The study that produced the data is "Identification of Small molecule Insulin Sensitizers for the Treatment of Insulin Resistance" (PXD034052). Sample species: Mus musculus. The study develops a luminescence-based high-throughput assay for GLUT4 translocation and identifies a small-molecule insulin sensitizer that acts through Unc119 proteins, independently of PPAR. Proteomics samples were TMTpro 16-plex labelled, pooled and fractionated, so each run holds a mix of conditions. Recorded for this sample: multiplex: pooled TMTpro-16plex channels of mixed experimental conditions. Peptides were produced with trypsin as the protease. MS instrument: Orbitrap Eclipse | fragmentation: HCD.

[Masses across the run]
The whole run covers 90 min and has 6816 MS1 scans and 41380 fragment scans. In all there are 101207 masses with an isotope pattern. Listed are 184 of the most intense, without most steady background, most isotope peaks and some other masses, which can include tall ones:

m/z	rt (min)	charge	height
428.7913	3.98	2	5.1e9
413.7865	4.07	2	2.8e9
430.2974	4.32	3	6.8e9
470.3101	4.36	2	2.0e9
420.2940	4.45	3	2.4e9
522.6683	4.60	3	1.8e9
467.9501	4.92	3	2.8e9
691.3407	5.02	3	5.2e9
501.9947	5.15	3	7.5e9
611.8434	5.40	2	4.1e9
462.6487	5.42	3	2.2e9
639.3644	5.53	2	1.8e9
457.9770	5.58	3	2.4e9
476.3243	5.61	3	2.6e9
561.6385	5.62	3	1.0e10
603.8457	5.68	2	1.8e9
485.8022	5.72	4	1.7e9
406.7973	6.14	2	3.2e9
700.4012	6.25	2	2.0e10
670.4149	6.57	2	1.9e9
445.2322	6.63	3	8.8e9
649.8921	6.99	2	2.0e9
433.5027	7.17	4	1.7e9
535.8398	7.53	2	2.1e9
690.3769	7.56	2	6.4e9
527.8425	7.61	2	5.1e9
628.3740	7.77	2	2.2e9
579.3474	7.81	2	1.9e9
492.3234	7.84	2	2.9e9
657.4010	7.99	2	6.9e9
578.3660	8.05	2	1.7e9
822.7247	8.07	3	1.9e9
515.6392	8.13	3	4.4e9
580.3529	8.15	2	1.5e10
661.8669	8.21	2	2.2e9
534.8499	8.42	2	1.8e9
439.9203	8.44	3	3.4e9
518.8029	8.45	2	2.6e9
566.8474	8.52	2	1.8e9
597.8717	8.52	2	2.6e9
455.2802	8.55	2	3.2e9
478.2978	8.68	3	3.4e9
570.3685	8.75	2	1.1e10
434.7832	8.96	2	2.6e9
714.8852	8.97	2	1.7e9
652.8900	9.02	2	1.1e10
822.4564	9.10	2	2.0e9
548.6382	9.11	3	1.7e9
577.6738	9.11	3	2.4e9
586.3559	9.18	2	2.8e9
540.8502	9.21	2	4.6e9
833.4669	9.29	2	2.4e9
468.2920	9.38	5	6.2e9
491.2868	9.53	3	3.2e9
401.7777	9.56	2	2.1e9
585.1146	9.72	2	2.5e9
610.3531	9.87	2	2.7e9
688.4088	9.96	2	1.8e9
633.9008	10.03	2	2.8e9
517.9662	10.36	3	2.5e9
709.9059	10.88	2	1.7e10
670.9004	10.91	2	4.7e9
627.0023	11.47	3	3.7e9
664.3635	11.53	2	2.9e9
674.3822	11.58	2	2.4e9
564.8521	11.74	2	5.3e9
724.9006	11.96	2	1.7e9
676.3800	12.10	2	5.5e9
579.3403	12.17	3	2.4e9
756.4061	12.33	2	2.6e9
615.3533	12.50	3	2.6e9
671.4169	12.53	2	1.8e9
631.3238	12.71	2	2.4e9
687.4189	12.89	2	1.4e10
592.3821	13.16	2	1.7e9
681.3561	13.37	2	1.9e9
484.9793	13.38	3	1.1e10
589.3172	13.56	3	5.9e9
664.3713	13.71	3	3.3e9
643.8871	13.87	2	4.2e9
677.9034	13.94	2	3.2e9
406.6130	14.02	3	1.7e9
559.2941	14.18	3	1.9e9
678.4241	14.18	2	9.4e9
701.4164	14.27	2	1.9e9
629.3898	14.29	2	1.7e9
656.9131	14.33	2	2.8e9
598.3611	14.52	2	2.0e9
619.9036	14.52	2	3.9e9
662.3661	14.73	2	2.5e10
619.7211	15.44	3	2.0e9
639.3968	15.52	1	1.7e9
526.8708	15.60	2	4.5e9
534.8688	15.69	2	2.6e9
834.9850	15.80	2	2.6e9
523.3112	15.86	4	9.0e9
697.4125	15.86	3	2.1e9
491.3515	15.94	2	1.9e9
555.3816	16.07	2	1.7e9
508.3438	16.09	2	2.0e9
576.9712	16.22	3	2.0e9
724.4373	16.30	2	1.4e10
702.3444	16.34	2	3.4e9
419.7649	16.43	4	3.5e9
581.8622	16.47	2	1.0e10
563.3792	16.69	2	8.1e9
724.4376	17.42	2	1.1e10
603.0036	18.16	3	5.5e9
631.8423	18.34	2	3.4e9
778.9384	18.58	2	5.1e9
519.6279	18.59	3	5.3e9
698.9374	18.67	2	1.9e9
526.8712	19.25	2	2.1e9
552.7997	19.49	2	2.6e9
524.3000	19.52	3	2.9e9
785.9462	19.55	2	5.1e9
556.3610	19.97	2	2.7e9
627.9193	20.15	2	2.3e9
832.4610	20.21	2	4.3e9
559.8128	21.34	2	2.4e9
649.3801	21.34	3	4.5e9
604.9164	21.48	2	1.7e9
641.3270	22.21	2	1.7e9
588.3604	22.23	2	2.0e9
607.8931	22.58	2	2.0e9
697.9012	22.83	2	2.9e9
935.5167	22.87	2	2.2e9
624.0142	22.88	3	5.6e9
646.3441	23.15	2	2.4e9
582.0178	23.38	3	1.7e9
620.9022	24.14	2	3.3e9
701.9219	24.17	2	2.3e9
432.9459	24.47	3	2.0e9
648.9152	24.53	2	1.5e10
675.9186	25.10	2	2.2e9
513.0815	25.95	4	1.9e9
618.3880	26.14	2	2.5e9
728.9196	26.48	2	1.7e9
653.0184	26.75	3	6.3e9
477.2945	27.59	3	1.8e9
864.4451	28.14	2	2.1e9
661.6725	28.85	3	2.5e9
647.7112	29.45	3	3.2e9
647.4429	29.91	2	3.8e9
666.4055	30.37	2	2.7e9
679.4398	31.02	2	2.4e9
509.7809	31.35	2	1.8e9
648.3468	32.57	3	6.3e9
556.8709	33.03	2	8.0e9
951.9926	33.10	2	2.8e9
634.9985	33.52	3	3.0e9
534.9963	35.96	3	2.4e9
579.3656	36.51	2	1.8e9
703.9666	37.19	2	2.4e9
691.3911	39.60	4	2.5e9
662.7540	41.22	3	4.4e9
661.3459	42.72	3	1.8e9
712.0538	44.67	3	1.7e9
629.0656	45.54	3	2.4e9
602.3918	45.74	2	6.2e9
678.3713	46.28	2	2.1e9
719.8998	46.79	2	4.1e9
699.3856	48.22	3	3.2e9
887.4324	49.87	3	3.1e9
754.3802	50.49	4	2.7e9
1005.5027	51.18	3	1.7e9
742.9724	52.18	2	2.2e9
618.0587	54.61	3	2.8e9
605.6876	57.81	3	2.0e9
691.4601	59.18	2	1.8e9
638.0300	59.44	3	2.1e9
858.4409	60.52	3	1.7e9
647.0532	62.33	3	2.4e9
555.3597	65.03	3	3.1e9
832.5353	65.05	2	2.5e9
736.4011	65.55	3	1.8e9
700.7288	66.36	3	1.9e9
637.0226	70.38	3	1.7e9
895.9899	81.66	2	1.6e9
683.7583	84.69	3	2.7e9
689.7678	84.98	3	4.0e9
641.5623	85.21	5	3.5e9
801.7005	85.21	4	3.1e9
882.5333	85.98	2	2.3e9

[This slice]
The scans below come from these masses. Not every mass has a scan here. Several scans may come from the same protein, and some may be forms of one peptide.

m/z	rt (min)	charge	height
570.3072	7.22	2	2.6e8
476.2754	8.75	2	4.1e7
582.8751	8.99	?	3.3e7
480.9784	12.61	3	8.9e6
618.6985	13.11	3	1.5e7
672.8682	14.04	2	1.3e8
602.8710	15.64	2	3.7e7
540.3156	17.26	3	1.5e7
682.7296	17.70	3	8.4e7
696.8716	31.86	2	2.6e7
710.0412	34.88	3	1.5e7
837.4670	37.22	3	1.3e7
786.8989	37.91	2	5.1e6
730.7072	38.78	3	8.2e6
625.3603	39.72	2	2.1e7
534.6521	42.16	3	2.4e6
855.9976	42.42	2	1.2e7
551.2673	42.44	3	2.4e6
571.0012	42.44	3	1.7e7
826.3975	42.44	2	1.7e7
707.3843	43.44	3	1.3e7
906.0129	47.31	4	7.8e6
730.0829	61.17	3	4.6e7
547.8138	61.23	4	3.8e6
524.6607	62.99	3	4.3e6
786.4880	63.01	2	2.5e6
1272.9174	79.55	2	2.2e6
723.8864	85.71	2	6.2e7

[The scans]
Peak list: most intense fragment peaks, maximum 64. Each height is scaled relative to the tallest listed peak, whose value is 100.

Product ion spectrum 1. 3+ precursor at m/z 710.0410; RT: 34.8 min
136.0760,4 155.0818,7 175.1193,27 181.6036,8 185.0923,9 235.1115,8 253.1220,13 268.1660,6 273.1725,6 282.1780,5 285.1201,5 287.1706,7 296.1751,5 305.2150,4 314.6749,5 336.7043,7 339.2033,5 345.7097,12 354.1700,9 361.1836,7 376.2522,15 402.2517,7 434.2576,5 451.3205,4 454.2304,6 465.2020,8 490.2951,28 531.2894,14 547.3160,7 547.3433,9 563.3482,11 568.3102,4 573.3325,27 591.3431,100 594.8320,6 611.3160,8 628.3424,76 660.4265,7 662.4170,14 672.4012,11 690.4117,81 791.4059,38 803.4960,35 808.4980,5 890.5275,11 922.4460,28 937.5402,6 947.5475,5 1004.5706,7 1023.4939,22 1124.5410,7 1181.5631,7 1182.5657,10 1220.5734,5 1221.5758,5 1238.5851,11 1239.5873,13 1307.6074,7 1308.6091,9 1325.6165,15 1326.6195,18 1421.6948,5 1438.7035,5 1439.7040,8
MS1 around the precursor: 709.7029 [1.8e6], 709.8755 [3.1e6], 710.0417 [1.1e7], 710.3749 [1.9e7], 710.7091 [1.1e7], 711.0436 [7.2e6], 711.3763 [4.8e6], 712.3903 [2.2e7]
Best candidate: no reliable match

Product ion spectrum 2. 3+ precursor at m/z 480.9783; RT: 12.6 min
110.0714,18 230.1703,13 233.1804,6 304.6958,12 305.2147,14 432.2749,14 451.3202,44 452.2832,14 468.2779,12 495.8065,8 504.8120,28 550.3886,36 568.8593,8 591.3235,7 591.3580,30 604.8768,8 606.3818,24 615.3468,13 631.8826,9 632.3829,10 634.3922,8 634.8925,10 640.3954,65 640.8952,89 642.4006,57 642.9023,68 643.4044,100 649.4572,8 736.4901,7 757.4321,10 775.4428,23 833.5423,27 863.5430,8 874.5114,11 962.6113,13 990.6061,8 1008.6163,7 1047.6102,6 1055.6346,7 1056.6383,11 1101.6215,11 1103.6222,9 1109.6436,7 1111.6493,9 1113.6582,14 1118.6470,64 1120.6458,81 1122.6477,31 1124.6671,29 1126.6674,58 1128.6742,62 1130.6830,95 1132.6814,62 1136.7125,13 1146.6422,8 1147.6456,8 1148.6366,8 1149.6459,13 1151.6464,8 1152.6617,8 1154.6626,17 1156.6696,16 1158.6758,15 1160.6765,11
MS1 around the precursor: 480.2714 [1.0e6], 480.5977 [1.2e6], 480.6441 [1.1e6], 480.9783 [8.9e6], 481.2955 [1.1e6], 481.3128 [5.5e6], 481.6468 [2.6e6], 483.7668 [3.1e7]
Best candidate: (tmtpro)-FRPSVVK(tmtpro)
Assignment confidence: 0.90
Also possible: nothing close
Peak annotations: y1 451.3202 | y2 550.3886 | y3 649.4572 | y4 736.4901 | y5 833.5423 | b1 452.2832 | b2^2 304.6958 | b6 990.6061 | b6^2 495.8065 | b2-NH3 591.3580 | b4-NH3 775.4428 | b5-NH3 874.5114 | a6 962.6113 | tag ion 305.2147

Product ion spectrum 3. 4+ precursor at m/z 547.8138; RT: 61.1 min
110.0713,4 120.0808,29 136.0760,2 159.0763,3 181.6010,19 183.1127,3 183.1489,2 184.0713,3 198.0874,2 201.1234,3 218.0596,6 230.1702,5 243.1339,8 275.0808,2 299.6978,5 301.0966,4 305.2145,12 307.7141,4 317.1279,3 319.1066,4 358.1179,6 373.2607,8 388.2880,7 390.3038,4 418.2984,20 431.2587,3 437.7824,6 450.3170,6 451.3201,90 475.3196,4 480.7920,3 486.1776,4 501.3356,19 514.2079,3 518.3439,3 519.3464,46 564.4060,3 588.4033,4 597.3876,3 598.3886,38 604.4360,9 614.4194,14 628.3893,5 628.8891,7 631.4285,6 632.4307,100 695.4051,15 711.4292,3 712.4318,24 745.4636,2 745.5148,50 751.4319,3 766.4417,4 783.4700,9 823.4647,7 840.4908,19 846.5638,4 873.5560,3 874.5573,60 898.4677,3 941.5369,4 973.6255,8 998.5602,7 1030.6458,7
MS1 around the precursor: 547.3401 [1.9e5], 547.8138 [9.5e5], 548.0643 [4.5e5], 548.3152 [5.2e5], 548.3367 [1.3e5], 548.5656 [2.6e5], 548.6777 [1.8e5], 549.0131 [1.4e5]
Best candidate: (tmtpro)-LTLLEVGC(cam)GTGANFK(tmtpro)
Assignment confidence: 0.99
Also possible: nothing close
Peak annotations: y1 451.3201 | y2 598.3886 | y2^2 299.6978 | y3 712.4318 | y4 783.4700 | y5 840.4908 | y6 941.5369 | y7 998.5602 | b1 418.2984 | b2 519.3464 | b3 632.4307 | b4 745.5148 | b5 874.5573 | b6 973.6255 | b7 1030.6458 | y3-NH3 695.4051 | y4-NH3 766.4417 | y5-NH3 823.4647 | b2-H2O 501.3356 | b3-H2O 614.4194 | a1 390.3038 | a3 604.4360 | a5 846.5638 | int GT 159.0763 | int GC(cam) 218.0596 | int LE 243.1339 | int GC(cam)G 275.0808 | int C(cam)GT-H2O 301.0966 | int VGC(cam) 317.1279 | int C(cam)GT 319.1066 | immonium F 120.0808 | tag ion 305.2145

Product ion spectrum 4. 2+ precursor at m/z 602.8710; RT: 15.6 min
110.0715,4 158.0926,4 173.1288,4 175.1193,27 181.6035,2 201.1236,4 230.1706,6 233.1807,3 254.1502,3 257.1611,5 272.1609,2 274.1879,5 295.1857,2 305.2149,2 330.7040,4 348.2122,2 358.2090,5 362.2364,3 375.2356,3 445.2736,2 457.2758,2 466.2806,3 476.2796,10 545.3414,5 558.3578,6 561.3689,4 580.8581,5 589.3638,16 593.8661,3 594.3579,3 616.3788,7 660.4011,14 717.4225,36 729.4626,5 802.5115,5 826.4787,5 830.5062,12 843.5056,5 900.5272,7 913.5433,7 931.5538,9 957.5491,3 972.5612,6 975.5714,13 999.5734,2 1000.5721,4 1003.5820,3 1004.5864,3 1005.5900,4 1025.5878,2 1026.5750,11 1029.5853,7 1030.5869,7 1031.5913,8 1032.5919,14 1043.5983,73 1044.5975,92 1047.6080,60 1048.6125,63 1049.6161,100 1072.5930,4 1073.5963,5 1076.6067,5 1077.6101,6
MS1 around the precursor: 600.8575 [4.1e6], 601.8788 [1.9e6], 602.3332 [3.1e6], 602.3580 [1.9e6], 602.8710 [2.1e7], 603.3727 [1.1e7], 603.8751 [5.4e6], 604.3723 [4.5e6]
Best candidate: (tmtpro)-GNLAGLTVR
Assignment confidence: 0.99
Also possible: nothing close
Peak annotations: y1 175.1193 | y2 274.1879 | y3 375.2356 | y5 545.3414 | y6 616.3788 | y7 729.4626 | y8 843.5056 | b1 362.2364 | b2 476.2796 | b3 589.3638 | b4 660.4011 | b5 717.4225 | b6 830.5062 | b7 931.5538 | y1-NH3 158.0926 | y2-NH3 257.1611 | y3-NH3 358.2090 | y8-NH3 826.4787 | b7-H2O 913.5433 | a3 561.3689 | a6 802.5115 | precursor-H2O^2 593.8661 | precursor-NH3^2 594.3579 | int GLT-H2O 254.1502 | int GLT 272.1609 | tag ion 305.2149

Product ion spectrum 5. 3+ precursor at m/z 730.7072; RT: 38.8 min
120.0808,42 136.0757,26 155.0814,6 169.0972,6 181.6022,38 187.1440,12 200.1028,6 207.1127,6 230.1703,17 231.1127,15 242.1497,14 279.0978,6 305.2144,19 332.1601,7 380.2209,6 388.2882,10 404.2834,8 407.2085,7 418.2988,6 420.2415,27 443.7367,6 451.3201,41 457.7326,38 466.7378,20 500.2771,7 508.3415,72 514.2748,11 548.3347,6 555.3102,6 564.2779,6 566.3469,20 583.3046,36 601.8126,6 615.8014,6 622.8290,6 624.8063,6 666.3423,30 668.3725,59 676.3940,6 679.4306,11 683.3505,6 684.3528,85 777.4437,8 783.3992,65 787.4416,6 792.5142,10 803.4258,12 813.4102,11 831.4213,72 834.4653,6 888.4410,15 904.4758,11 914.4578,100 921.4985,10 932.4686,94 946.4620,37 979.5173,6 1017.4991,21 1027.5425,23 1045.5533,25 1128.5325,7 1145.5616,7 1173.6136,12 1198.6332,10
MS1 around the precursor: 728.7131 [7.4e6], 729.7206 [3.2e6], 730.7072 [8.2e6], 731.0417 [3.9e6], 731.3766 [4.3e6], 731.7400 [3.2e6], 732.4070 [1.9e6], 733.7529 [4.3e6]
Best candidate: (tmtpro)-DYTFTIQAYDC(cam)GK(tmtpro)
Assignment confidence: 0.99
Also possible: nothing close
Peak annotations: y1 451.3201 | y2 508.3415 | y3 668.3725 | y4 783.3992 | y5 946.4620 | y6 1017.4991 | y7 1145.5616 | b1 420.2415 | b2 583.3046 | b3 684.3528 | b4 831.4213 | b5 932.4686 | b6 1045.5533 | b7 1173.6136 | y7-NH3 1128.5325 | y7-H2O^2 564.2779 | b3-H2O 666.3423 | b4-H2O 813.4102 | b5-H2O 914.4578 | b6-H2O 1027.5425 | a2 555.3102 | a4 803.4258 | a5 904.4758 | int QA 200.1028 | int IQ 242.1497 | int YD 279.0978 | immonium F 120.0808 | immonium Y 136.0757 | tag ion 305.2144

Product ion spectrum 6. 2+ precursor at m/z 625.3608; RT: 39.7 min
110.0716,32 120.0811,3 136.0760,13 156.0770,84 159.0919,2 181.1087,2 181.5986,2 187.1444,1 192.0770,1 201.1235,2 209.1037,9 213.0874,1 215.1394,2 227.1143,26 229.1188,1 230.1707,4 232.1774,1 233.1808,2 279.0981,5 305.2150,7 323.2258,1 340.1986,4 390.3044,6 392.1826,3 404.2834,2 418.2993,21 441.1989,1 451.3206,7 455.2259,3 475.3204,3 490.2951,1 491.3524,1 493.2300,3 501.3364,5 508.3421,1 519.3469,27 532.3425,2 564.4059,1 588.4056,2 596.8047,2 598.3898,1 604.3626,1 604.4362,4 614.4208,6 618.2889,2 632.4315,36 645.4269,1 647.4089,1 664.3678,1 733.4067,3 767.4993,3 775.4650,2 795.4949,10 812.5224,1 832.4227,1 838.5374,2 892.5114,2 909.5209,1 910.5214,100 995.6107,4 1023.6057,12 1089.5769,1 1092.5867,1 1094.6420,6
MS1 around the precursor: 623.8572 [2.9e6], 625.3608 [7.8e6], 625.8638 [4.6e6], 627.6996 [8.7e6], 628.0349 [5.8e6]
Best candidate: (tmtpro)-LTLYDIAH
Assignment confidence: 0.99
Also possible: nothing close
Peak annotations: y1 156.0770 | y2 227.1143 | y3 340.1986 | y4 455.2259 | y5 618.2889 | y7 832.4227 | b1 418.2993 | b2 519.3469 | b3 632.4315 | b4 795.4949 | b5 910.5214 | b6 1023.6057 | b7 1094.6420 | y2-H2O 209.1037 | b2-H2O 501.3364 | b3-H2O 614.4208 | b5-H2O 892.5114 | a1 390.3044 | a2 491.3524 | a3 604.4362 | a4 767.4993 | a6 995.6107 | int TL-CO 187.1444 | int DI-CO 201.1235 | int TL 215.1394 | int DI 229.1188 | int YD 279.0981 | int LYD 392.1826 | int TLYD 493.2300 | immonium H 110.0716 | immonium Y 136.0760 | tag ion 305.2150

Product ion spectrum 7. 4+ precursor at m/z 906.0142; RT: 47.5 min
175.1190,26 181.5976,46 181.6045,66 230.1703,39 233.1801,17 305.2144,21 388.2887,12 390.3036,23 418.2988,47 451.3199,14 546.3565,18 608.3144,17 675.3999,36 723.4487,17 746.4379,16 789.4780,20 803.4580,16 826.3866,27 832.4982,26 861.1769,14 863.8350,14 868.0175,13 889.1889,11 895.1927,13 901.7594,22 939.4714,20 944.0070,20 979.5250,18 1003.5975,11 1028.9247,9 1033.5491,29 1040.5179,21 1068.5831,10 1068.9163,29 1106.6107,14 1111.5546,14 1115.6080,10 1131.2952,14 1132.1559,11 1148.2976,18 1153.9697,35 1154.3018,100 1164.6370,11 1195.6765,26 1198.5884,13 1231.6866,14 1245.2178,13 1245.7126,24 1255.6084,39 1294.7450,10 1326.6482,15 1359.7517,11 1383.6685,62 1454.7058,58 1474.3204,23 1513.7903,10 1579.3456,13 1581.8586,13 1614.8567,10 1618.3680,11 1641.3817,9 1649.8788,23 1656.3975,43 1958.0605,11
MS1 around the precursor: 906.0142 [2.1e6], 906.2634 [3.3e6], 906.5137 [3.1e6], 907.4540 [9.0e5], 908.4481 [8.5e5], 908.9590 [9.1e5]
Best candidate: (tmtpro)-IQEAGTEVVK(tmtpro)AK(tmtpro)AGAGSATLSMAYAGAR
Assignment confidence: 0.99
Also possible: nothing close
Peak annotations: y1 175.1190 | y6 608.3144 | y8 826.3866 | y9 939.4714 | y10 1040.5179 | y11 1111.5546 | y12 1198.5884 | y13 1255.6084 | y14 1326.6482 | y15 1383.6685 | y16 1454.7058 | y17^2 944.0070 | y18 1958.0605 | y18^2 979.5250 | y19^2 1195.6765 | y20^2 1245.2178 | y21^2 1294.7450 | y27^3 1068.5831 | b1 418.2988 | b2 546.3565 | b3 675.3999 | b4 746.4379 | b5 803.4580 | b7 1033.5491 | b9 1231.6866 | b10^2 832.4982 | b11^2 868.0175 | b15^3 789.4780 | b18^3 861.1769 | b23^3 1028.9247 | a1 390.3036 | precursor-NH3^4 901.7594 | tag ion 305.2144 | y27^3 13C 1068.9163 | y20^2 13C 1245.7126

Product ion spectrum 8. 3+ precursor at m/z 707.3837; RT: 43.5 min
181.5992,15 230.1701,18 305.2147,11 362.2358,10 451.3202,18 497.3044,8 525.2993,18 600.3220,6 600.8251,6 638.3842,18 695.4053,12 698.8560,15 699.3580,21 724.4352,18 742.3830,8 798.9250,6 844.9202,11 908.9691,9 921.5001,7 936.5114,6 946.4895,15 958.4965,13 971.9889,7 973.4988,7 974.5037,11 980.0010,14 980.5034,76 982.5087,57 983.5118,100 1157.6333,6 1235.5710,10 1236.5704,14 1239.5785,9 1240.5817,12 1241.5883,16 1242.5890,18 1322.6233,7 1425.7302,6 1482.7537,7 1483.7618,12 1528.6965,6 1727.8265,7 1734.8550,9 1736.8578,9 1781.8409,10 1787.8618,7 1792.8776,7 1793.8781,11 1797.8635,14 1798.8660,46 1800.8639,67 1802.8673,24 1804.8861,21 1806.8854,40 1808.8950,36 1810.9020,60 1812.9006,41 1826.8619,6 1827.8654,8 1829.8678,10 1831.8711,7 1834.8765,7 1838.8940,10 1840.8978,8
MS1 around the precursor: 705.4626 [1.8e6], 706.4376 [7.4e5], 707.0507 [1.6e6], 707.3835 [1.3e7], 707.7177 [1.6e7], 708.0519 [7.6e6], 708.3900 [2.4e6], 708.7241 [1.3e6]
Best candidate: none found

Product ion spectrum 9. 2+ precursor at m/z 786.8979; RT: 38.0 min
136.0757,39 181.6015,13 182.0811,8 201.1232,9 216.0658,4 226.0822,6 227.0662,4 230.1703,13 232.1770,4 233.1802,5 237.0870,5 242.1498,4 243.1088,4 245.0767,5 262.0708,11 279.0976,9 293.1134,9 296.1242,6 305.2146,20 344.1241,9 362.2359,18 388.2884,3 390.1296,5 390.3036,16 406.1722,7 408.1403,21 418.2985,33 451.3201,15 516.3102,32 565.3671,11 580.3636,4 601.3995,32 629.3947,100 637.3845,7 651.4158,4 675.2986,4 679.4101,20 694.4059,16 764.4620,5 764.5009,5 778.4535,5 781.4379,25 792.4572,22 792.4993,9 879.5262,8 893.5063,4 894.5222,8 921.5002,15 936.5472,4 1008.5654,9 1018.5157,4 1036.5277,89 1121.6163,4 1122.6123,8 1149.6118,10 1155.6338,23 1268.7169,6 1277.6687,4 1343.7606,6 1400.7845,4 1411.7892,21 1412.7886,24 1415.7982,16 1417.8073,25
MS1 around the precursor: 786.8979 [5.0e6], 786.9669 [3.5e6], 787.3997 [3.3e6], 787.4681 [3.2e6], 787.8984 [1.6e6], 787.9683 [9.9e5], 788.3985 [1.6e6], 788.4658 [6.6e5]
Best candidate: (tmtpro)-GPGIYEDLQNY
Assignment confidence: 0.99
Also possible: nothing close
Peak annotations: y1 182.0811 | y2 296.1242 | b1 362.2359 | b3 516.3102 | b4 629.3947 | b5 792.4572 | b6 921.5002 | b7 1036.5277 | b8 1149.6118 | b9 1277.6687 | y2-NH3 279.0976 | y3-H2O 406.1722 | b7-H2O 1018.5157 | a4 601.3995 | a5 764.4620 | a6 893.5063 | a8 1121.6163 | int YED-H2O 390.1296 | int YED 408.1403 | int PGIYED 675.2986 | immonium Y 136.0757 | tag ion 305.2146

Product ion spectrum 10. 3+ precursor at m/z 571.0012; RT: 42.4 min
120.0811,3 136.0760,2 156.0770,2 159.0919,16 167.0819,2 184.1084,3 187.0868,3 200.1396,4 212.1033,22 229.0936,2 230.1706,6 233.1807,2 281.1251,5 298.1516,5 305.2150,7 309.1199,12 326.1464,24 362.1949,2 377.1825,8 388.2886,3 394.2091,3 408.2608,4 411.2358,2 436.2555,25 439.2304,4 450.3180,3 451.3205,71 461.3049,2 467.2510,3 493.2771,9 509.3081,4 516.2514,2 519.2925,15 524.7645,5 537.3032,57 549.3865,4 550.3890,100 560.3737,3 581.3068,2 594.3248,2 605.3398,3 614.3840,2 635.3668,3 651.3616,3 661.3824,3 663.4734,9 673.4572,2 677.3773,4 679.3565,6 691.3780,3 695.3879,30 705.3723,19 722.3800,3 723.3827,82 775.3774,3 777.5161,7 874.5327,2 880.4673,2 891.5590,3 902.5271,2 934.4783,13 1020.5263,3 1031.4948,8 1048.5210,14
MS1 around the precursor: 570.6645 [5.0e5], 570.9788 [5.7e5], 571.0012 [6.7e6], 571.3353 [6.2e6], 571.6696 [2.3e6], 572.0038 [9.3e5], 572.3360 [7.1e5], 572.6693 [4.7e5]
Best candidate: (tmtpro)-MTWPNNIVK(tmtpro)
Assignment confidence: 0.99
Also possible: nothing close
Peak annotations: y1 451.3205 | y2 550.3890 | y3 663.4734 | y4 777.5161 | y5 891.5590 | b1 436.2555 | b2 537.3032 | b3 723.3827 | b5 934.4783 | b6 1048.5210 | y5-NH3 874.5327 | b2-H2O 519.2925 | b3-H2O 705.3723 | b6-NH3 1031.4948 | a1 408.2608 | a2 509.3081 | a3 695.3879 | a6 1020.5263 | int PN-CO 184.1084 | int PN 212.1033 | int NN 229.0936 | int PNN 326.1464 | int PNNI 439.2304 | immonium W 159.0919 | tag ion 305.2150

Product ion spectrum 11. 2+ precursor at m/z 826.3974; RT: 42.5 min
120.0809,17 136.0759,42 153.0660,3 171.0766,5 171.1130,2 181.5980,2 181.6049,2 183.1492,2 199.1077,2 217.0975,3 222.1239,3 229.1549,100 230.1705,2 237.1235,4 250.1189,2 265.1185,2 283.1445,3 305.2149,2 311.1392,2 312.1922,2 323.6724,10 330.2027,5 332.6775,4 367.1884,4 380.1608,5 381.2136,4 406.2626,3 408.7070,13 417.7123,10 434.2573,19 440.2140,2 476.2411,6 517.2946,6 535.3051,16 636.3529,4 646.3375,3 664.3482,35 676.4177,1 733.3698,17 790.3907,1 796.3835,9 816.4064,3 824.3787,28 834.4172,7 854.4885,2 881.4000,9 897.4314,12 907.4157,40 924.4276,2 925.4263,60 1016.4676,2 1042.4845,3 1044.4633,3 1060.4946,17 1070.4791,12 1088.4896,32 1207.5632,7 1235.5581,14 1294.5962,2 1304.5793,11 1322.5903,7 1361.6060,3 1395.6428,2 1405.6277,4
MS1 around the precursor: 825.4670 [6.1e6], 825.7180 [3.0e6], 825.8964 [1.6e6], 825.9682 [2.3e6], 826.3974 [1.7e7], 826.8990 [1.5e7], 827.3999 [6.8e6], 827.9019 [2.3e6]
Best candidate: (tmtpro)-ETEC(cam)TYFSTPL
Assignment confidence: 0.99
Also possible: nothing close
Peak annotations: y2 229.1549 | y3 330.2027 | b1 434.2573 | b2 535.3051 | b3 664.3482 | b4 824.3787 | b5 925.4263 | b6 1088.4896 | b7 1235.5581 | b8 1322.5903 | y3-H2O 312.1922 | b2-H2O 517.2946 | b3-H2O 646.3375 | b5-H2O 907.4157 | b6-H2O 1070.4791 | b8-H2O 1304.5793 | b9-H2O 1405.6277 | a1 406.2626 | a3 636.3529 | a4 796.3835 | a5 897.4314 | a6 1060.4946 | a7 1207.5632 | a8 1294.5962 | int TP-CO 171.1130 | int TP 199.1077 | int TY-CO 237.1235 | int TY 265.1185 | int YF-CO 283.1445 | int YF 311.1392 | immonium F 120.0809 | immonium Y 136.0759 | tag ion 305.2149

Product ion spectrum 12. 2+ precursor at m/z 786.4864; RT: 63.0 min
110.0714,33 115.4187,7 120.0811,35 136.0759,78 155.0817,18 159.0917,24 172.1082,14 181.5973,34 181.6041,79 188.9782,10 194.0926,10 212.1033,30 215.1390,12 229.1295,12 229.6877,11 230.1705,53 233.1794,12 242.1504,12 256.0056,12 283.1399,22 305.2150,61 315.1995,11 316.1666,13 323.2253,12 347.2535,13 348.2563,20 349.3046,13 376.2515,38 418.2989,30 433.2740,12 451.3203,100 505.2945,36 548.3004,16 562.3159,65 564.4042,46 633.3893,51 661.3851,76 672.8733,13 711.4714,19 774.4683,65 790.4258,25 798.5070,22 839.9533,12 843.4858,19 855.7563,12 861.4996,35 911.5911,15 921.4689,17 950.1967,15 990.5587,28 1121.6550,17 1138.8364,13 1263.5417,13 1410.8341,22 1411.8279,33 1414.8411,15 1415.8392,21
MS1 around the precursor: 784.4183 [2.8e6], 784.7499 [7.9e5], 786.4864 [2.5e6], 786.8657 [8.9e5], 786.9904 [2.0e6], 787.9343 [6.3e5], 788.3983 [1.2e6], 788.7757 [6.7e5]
Best candidate: (tmtpro)-AEGVLSFLK(tmtpro)
Assignment confidence: 0.99
Also possible: nothing close
Peak annotations: y1 451.3203 | y2 564.4042 | y3 711.4714 | y4 798.5070 | y5 911.5911 | b1 376.2515 | b2 505.2945 | b3 562.3159 | b4 661.3851 | b5 774.4683 | b6 861.4996 | b8 1121.6550 | b6-H2O 843.4858 | b7-H2O 990.5587 | a1 348.2563 | a4 633.3893 | immonium F 120.0811 | tag ion 305.2150

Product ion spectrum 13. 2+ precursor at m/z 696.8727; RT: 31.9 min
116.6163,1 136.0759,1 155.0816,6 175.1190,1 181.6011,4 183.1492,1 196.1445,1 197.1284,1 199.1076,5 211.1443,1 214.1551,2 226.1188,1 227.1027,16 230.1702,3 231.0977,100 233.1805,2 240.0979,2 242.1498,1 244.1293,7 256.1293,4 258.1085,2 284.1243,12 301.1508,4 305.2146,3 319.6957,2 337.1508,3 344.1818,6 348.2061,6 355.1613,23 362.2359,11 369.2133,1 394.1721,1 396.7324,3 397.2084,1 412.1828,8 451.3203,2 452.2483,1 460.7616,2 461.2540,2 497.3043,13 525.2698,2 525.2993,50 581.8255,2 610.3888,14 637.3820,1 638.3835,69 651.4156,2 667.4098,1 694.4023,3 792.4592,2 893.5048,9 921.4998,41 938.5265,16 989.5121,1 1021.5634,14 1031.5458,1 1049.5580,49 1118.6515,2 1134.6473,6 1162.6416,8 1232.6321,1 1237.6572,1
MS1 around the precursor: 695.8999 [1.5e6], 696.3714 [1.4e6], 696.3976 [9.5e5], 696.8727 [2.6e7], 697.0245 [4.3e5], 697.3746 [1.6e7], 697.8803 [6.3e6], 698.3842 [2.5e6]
Best candidate: (tmtpro)-GYLGPEQLPD
Assignment confidence: 0.99
Also possible: nothing close
Peak annotations: y2 231.0977 | y3 344.1818 | b1 362.2359 | b2 525.2993 | b3 638.3835 | b5 792.4592 | b6 921.4998 | b7 1049.5580 | b8 1162.6416 | b7-H2O 1031.5458 | a2 497.3043 | a3 610.3888 | a6 893.5048 | a7 1021.5634 | a8 1134.6473 | int GP 155.0816 | int LP-CO 183.1492 | int PE-CO 199.1076 | int LP 211.1443 | int QL-CO 214.1551 | int PE 227.1027 | int EQ-H2O 240.0979 | int QL 242.1498 | int EQ 258.1085 | int GPE 284.1243 | int PEQ-H2O 337.1508 | int PEQ 355.1613 | int LGPE 397.2084 | int GPEQ 412.1828 | immonium Y 136.0759 | tag ion 305.2146

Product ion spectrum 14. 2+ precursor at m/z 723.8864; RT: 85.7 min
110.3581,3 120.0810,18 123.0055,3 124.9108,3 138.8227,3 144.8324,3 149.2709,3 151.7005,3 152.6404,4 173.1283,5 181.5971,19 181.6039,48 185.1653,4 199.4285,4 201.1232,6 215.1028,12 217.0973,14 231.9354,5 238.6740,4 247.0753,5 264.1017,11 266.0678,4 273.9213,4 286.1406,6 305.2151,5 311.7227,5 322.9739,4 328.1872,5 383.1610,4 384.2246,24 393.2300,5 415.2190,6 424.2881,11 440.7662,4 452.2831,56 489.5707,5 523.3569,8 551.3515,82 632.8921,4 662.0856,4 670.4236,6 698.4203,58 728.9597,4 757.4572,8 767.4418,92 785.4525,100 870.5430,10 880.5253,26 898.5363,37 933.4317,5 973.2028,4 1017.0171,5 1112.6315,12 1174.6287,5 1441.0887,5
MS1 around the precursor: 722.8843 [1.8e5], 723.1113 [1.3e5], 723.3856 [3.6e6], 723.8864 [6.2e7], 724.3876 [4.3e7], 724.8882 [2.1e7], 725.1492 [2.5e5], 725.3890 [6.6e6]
Best candidate: (tmtpro)-FVFSLVDAMN
Assignment confidence: 0.99
Also possible: nothing close
Peak annotations: y2 264.1017 | b1 452.2831 | b2 551.3515 | b3 698.4203 | b4 785.4525 | b5 898.5363 | b7 1112.6315 | y2-NH3 247.0753 | b4-H2O 767.4418 | b5-H2O 880.5253 | a1 424.2881 | a2 523.3569 | a3 670.4236 | a4 757.4572 | a5 870.5430 | int SL-CO 173.1283 | int SL 201.1232 | int VD 215.1028 | int VDA 286.1406 | int LVD 328.1872 | int SLVD 415.2190 | immonium F 120.0810 | tag ion 305.2151

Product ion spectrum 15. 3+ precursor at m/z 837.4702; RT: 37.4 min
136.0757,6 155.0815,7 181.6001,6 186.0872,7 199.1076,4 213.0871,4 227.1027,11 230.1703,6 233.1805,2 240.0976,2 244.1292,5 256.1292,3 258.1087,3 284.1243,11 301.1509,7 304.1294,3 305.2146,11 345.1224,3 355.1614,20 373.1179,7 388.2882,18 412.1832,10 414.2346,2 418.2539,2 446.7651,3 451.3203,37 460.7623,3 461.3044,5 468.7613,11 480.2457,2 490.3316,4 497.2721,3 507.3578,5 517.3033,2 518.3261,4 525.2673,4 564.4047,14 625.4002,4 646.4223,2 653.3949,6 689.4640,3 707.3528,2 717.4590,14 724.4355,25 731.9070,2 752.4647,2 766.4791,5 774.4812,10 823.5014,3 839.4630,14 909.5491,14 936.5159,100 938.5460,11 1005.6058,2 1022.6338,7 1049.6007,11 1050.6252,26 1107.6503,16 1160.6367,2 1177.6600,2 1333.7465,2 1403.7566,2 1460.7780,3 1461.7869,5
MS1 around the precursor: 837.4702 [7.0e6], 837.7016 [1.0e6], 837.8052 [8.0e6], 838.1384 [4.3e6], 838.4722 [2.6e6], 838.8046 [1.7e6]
Best candidate: ANVK(tmtpro)GYLGPEQLPDC(cam)LK(tmtpro)
Assignment confidence: 0.99
Also possible: nothing close
Peak annotations: y1 451.3203 | y2 564.4047 | y3 724.4355 | y4 839.4630 | y5 936.5159 | y5^2 468.7613 | y6 1049.6007 | y7 1177.6600 | y9 1403.7566 | y10 1460.7780 | b2 186.0872 | b4 717.4590 | b5 774.4812 | b7 1050.6252 | b8 1107.6503 | b10 1333.7465 | y7-NH3 1160.6367 | b6-NH3^2 460.7623 | b7-NH3^2 517.3033 | a4 689.4640 | a7 1022.6338 | int GP 155.0815 | int PE-CO 199.1076 | int PD 213.0871 | int PE 227.1027 | int EQ-H2O 240.0976 | int EQ 258.1087 | int GPE 284.1243 | int PEQ 355.1614 | int PDC(cam) 373.1179 | int GPEQ 412.1832 | int K(tmtpro)G 490.3316 | int NVK(tmtpro) 646.4223 | int K(tmtpro)GY 653.3949 | int VK(tmtpro)GY 752.4647 | int K(tmtpro)GYL 766.4791 | immonium Y 136.0757 | tag ion 305.2146 | y10 13C 1461.7869

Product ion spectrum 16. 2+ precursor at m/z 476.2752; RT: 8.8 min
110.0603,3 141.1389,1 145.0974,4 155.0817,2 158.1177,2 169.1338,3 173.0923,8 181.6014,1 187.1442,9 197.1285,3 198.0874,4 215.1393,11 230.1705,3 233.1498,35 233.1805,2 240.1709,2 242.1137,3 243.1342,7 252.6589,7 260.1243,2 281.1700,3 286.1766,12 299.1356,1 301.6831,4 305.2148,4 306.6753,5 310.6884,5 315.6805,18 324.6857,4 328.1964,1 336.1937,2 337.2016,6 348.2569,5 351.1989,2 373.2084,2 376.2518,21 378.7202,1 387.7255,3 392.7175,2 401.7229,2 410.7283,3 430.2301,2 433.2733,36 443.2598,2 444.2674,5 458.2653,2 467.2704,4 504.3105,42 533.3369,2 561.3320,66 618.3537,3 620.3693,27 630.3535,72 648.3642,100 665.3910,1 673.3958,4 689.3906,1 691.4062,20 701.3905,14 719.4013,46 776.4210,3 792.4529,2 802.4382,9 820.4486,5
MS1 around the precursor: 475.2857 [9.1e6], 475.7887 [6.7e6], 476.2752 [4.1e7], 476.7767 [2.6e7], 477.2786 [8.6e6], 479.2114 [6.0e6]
Best candidate: (tmtpro)-AGAGSATL
Assignment confidence: 0.99
Also possible: nothing close
Peak annotations: y2 233.1498 | b1 376.2518 | b2 433.2733 | b3 504.3105 | b4 561.3320 | b5 648.3642 | b6 719.4013 | b7 820.4486 | y2-H2O 215.1393 | y3-H2O 286.1766 | y4-H2O 373.2084 | y5-H2O 430.2301 | b5-H2O 630.3535 | b6-H2O 701.3905 | b7-H2O 802.4382 | a1 348.2569 | a4 533.3369 | a5 620.3693 | a6 691.4062 | a7 792.4529 | precursor-H2O^2 467.2704 | int AT-CO 145.0974 | int AT-H2O 155.0817 | int AT 173.0923 | int SAT-H2O 242.1137 | int SAT 260.1243 | tag ion 305.2148

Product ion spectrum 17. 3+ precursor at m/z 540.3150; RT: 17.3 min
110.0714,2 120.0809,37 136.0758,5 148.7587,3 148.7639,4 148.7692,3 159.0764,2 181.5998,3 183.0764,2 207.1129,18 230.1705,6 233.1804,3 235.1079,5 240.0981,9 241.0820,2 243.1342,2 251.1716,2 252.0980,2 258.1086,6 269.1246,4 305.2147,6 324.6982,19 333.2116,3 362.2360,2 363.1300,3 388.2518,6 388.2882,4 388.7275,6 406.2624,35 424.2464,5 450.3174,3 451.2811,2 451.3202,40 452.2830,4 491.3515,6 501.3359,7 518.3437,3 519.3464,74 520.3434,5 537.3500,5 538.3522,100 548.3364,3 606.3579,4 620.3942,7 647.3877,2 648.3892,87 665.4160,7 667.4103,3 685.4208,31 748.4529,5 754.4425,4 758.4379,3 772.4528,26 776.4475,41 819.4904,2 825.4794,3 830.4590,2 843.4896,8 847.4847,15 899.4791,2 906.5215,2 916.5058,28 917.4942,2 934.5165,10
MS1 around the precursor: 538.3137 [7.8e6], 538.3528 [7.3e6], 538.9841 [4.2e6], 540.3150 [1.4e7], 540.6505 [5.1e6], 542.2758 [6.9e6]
Best candidate: (tmtpro)-TIEQASFSK(tmtpro)
Assignment confidence: 0.99
Also possible: nothing close
Peak annotations: y1 451.3202 | y2 538.3522 | y3 685.4208 | y4 772.4528 | y5 843.4896 | b1 406.2624 | b2 519.3464 | b3 648.3892 | b4 776.4475 | b5 847.4847 | b6 934.5165 | y2-H2O 520.3434 | y3-H2O 667.4103 | y4-H2O 754.4425 | y5-H2O 825.4794 | b2-H2O 501.3359 | b4-H2O 758.4379 | b5-NH3 830.4590 | b6-H2O 916.5058 | b6-NH3 917.4942 | a2 491.3515 | a3 620.3942 | a4 748.4529 | a5 819.4904 | a6 906.5215 | int AS 159.0764 | int SF-CO 207.1129 | int SF 235.1079 | int EQ-H2O 240.0981 | int IE 243.1342 | int EQ 258.1086 | immonium F 120.0809 | tag ion 305.2147

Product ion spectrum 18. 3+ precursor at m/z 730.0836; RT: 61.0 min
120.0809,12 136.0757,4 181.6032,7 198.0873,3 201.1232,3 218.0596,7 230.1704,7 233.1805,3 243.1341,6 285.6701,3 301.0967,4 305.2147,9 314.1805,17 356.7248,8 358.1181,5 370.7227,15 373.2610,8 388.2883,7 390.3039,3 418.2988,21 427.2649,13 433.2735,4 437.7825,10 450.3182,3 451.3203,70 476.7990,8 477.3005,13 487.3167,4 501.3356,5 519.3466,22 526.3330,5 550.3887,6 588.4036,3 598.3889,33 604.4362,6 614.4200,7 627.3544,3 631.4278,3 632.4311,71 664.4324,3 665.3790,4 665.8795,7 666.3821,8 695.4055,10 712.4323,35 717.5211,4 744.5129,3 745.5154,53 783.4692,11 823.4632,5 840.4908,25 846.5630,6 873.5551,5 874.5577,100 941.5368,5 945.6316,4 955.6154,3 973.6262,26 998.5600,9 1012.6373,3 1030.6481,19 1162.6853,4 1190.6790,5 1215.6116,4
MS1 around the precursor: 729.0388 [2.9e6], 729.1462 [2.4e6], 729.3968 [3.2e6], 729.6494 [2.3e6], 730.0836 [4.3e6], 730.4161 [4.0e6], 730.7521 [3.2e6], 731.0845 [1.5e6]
Same neutral mass as scan 3, in a different charge state and at about the same time. Shared peaks include that scan's b7, y1, y2, y3, y4, y5, y6 and y7.
Best candidate: (tmtpro)-LTLLEVGC(cam)GTGANFK(tmtpro)
Assignment confidence: 0.99
Also possible: nothing close
Peak annotations: y1 451.3203 | y2 598.3889 | y3 712.4323 | y4 783.4692 | y5 840.4908 | y6 941.5368 | y7 998.5600 | y9 1215.6116 | b1 418.2988 | b2 519.3466 | b3 632.4311 | b4 745.5154 | b5 874.5577 | b6 973.6262 | b7 1030.6481 | b8 1190.6790 | y3-NH3 695.4055 | y5-NH3 823.4632 | b2-H2O 501.3356 | b3-H2O 614.4200 | b6-H2O 955.6154 | b7-H2O 1012.6373 | a1 390.3039 | a3 604.4362 | a4 717.5211 | a5 846.5630 | a6 945.6316 | a8 1162.6853 | int GC(cam) 218.0596 | int LE 243.1341 | immonium F 120.0809 | tag ion 305.2147

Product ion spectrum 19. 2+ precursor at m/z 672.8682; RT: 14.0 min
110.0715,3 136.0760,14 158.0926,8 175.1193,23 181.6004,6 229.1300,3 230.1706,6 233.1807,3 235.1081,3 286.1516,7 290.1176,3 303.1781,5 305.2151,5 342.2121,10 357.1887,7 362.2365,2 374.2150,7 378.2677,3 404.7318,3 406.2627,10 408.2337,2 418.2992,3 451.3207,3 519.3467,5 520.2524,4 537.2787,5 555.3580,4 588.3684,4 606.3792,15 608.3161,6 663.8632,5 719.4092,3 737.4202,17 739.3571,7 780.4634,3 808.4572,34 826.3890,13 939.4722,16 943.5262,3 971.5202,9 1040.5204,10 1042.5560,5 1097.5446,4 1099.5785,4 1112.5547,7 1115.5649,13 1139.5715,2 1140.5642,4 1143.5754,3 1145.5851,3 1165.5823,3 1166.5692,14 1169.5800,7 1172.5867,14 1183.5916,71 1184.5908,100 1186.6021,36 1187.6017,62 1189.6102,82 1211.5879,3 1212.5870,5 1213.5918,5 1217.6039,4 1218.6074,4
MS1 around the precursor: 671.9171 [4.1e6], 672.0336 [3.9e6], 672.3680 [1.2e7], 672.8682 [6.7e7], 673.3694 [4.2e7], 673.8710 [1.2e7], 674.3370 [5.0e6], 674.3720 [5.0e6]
Compared with scan 7, this peptide measures about 2276.31 Da lighter. Recurring here: scan 7's y1, y6, y8 and y9.
Best candidate: (tmtpro)-TLSMAYAGAR
Assignment confidence: 0.99
Also possible: nothing close
Peak annotations: y1 175.1193 | y3 303.1781 | y4 374.2150 | y5 537.2787 | y6 608.3161 | y7 739.3571 | y8 826.3890 | y9 939.4722 | b1 406.2627 | b2 519.3467 | b3 606.3792 | b4 737.4202 | b5 808.4572 | b6 971.5202 | b7 1042.5560 | b8 1099.5785 | y1-NH3 158.0926 | y2-NH3 229.1300 | y3-NH3 286.1516 | y4-NH3 357.1887 | y5-NH3 520.2524 | b3-H2O 588.3684 | b4-H2O 719.4092 | a1 378.2677 | a5 780.4634 | a6 943.5262 | precursor-H2O^2 663.8632 | int SMA 290.1176 | immonium Y 136.0760 | tag ion 305.2151

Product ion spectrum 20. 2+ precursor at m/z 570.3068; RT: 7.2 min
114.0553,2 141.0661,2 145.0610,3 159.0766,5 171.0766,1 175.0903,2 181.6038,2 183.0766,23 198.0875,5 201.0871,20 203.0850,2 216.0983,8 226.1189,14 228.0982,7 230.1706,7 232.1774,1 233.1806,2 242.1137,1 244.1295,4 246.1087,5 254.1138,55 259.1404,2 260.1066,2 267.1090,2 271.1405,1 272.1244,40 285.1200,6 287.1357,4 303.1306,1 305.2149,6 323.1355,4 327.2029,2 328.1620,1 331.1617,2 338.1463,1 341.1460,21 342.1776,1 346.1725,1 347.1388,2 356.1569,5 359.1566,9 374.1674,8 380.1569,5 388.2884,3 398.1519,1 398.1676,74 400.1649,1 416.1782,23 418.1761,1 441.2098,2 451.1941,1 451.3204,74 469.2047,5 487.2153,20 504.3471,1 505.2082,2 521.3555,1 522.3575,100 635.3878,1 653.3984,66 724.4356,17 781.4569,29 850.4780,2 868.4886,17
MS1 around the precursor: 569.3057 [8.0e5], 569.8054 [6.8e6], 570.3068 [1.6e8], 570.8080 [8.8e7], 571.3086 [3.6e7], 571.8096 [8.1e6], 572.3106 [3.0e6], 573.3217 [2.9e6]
Best candidate: (ac)-ASASGAMAK(tmtpro)
Assignment confidence: 0.99
Also possible: nothing close
Peak annotations: y1 451.3204 | y2 522.3575 | y3 653.3984 | y4 724.4356 | y5 781.4569 | y6 868.4886 | b1 114.0553 | b2 201.0871 | b3 272.1244 | b4 359.1566 | b5 416.1782 | b6 487.2153 | y2-H2O 504.3471 | y3-H2O 635.3878 | y6-H2O 850.4780 | b2-H2O 183.0766 | b3-H2O 254.1138 | b4-H2O 341.1460 | b5-H2O 398.1676 | b6-H2O 469.2047 | a3 244.1295 | a4 331.1617 | int SA-H2O 141.0661 | int SG 145.0610 | int SA 159.0766 | int AM-CO 175.0903 | int ASG-H2O 198.0875 | int AM 203.0850 | int ASG 216.0983 | int SAS-H2O 228.0982 | int SAS 246.1087 | int GAM 260.1066 | int ASGA 287.1357 | int SASG 303.1306 | int SGAM 347.1388 | tag ion 305.2149

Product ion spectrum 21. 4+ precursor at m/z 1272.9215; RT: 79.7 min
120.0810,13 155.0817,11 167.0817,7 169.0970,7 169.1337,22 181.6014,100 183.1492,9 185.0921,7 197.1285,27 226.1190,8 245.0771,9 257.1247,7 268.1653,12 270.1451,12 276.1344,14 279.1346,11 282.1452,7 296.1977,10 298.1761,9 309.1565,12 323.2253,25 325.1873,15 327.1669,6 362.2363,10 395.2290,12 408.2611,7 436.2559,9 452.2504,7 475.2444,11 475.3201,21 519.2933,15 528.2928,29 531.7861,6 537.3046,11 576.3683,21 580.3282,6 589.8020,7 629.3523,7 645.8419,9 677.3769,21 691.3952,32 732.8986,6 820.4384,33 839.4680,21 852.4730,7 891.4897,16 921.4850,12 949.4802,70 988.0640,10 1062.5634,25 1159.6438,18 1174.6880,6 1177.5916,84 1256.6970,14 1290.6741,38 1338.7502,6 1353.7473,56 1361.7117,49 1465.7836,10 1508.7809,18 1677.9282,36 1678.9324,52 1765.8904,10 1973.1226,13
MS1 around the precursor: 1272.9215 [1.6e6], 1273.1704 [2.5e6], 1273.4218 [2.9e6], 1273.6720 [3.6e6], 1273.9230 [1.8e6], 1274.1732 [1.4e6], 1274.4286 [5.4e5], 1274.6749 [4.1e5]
Best candidate: (tmtpro)-M(ox)AVSFRGLSLSAHSEGLSEVDK(tmtpro)NSGEPENTYILRPIFQQR selected as M+1
Assignment confidence: 0.55
Also possible: nothing close
Peak annotations: y5 691.3952 | b1 452.2504 | b13 1677.9282 | b13^2 839.4680 | y28-NH3^2 1765.8904 | immonium F 120.0810 | b13 13C 1678.9324

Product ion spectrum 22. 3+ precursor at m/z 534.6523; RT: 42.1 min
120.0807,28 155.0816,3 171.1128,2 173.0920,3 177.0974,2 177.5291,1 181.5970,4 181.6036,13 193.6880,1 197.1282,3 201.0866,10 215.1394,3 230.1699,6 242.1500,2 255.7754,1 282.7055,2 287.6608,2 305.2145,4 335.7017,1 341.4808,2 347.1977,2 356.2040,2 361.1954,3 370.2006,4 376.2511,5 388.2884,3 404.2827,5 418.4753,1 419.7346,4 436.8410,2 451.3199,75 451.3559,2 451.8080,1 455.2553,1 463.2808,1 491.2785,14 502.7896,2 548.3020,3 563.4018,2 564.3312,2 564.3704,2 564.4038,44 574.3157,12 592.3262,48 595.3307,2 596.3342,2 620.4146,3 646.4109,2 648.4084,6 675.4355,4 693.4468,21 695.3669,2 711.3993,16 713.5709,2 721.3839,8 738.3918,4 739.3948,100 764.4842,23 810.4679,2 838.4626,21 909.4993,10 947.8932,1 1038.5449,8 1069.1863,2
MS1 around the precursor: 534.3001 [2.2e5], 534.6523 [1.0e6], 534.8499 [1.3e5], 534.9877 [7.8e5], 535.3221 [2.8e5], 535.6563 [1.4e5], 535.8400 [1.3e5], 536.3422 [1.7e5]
Best candidate: (tmtpro)-AN(deam)TFVAELK(tmtpro)
Assignment confidence: 0.99
Also possible: nothing close
Peak annotations: y1 451.3199 | y2 564.4038 | y2^2 282.7055 | y3 693.4468 | y4 764.4842 | b1 376.2511 | b2 491.2785 | b3 592.3262 | b4 739.3948 | b5 838.4626 | b6 909.4993 | b7 1038.5449 | y3-H2O 675.4355 | b3-H2O 574.3157 | b4-H2O 721.3839 | a2 463.2808 | a3 564.3312 | a4 711.3993 | a5 810.4679 | int VA 171.1128 | int AE-CO 173.0920 | int AE 201.0866 | immonium F 120.0807 | tag ion 305.2145

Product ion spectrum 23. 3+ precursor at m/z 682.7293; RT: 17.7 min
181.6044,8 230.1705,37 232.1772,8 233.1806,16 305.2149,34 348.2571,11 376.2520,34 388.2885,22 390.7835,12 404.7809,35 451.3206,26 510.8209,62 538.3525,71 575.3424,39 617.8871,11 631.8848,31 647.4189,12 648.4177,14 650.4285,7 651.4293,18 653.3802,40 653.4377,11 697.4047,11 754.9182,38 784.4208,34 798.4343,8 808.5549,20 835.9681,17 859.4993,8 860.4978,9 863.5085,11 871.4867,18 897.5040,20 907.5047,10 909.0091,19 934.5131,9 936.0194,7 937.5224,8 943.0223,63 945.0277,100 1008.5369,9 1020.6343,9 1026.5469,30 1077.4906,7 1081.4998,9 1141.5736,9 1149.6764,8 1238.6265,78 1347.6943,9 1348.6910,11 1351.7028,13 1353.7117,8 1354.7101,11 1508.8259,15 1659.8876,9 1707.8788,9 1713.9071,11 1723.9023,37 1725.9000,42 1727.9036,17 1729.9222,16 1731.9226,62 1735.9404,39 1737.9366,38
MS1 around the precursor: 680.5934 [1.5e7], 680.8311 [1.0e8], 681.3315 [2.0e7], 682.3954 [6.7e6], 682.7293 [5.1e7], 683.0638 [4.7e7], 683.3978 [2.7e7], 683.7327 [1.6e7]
Best candidate: (tmtpro)-AK(tmtpro)PDELMDSK(tmtpro)
Assignment confidence: 0.99
Also possible: nothing close
Peak annotations: y1 451.3206 | y2 538.3525 | y3 653.3802 | y4 784.4208 | y5 897.5040 | y6 1026.5469 | y7 1141.5736 | y8 1238.6265 | y9^2 835.9681 | b1 376.2520 | b2 808.5549 | b2^2 404.7809 | b4 1020.6343 | b4^2 510.8209 | b5 1149.6764 | b5^2 575.3424 | b6^2 631.8848 | b7^2 697.4047 | b8 1508.8259 | b8^2 754.9182 | b9^2 798.4343 | y6-H2O 1008.5369 | a1 348.2571 | tag ion 305.2149

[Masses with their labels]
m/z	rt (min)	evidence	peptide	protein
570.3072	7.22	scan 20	(ac)-ASASGAMAK(tmtpro)	Vapa
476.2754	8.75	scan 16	(tmtpro)-AGAGSATL	Mdh2
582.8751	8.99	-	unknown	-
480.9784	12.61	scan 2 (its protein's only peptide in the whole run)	(tmtpro)-FRPSVVK(tmtpro)	Dynlt2b (rests on one peptide)
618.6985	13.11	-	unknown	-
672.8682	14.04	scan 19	(tmtpro)-TLSMAYAGAR	Mdh2
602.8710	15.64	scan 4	(tmtpro)-GNLAGLTVR	Clstn1
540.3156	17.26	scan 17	(tmtpro)-TIEQASFSK(tmtpro)	Tmt1a
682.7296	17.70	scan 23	(tmtpro)-AK(tmtpro)PDELMDSK(tmtpro)	Vapa
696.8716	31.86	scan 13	(tmtpro)-GYLGPEQLPD	Mdh2
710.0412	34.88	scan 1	unknown	-
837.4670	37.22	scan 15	ANVK(tmtpro)GYLGPEQLPDC(cam)LK(tmtpro)	Mdh2
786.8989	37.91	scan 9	(tmtpro)-GPGIYEDLQNY	Tmx4
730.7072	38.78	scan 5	(tmtpro)-DYTFTIQAYDC(cam)GK(tmtpro)	Clstn1
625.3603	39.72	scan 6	(tmtpro)-LTLYDIAH	Mdh2
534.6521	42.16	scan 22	(tmtpro)-AN(deam)TFVAELK(tmtpro)	Mdh2
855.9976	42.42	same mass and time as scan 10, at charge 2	(tmtpro)-MTWPNNIVK(tmtpro)	Ash2l
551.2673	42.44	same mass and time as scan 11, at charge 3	(tmtpro)-ETEC(cam)TYFSTPL	Mdh2
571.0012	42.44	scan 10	(tmtpro)-MTWPNNIVK(tmtpro)	Ash2l
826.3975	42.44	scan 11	(tmtpro)-ETEC(cam)TYFSTPL	Mdh2
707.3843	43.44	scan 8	unknown	-
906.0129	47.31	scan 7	(tmtpro)-IQEAGTEVVK(tmtpro)AK(tmtpro)AGAGSATLSMAYAGAR	Mdh2
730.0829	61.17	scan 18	(tmtpro)-LTLLEVGC(cam)GTGANFK(tmtpro)	Tmt1a
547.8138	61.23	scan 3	(tmtpro)-LTLLEVGC(cam)GTGANFK(tmtpro)	Tmt1a
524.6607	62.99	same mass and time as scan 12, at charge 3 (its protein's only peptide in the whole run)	(tmtpro)-AEGVLSFLK(tmtpro)	Erich1 (rests on one peptide)
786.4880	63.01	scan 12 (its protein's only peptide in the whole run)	(tmtpro)-AEGVLSFLK(tmtpro)	Erich1 (rests on one peptide)
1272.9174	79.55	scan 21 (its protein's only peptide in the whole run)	(tmtpro)-M(ox)AVSFRGLSLSAHSEGLSEVDK(tmtpro)NSGEPENTYILRPIFQQR selected as M+1 (uncertain)	Dynlt2b, if the peptide is right (rests on one peptide)
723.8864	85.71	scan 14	(tmtpro)-FVFSLVDAMN	Mdh2

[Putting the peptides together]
- Scans 3, 17 and 18: 2 peptides of UbiE1 (Tmt1a, Q1XG79). These scans cover residues 72-86 and 211-219 of its 246 residues.
- Scans 4 and 5: 2 peptides of Calsyntenin-1 (Clstn1, Q9EPL2). These scans cover residues 123-135 and 537-545 of its 979 residues.
- Scans 6, 7, 11, 13, 14, 15, 16, 19 and 22: 9 peptides of Malate dehydrogenase, mitochondrial (Mdh2, P08249). These scans cover residues 53-60, 75-91, 177-185, 230-267 and 282-292 of its 338 residues.
- Scans 20 and 23: 2 peptides of Vesicle-associated membrane protein-associated protein A (Vapa, Q9WV55). These scans cover residues 2-10 and 116-125 of its 249 residues.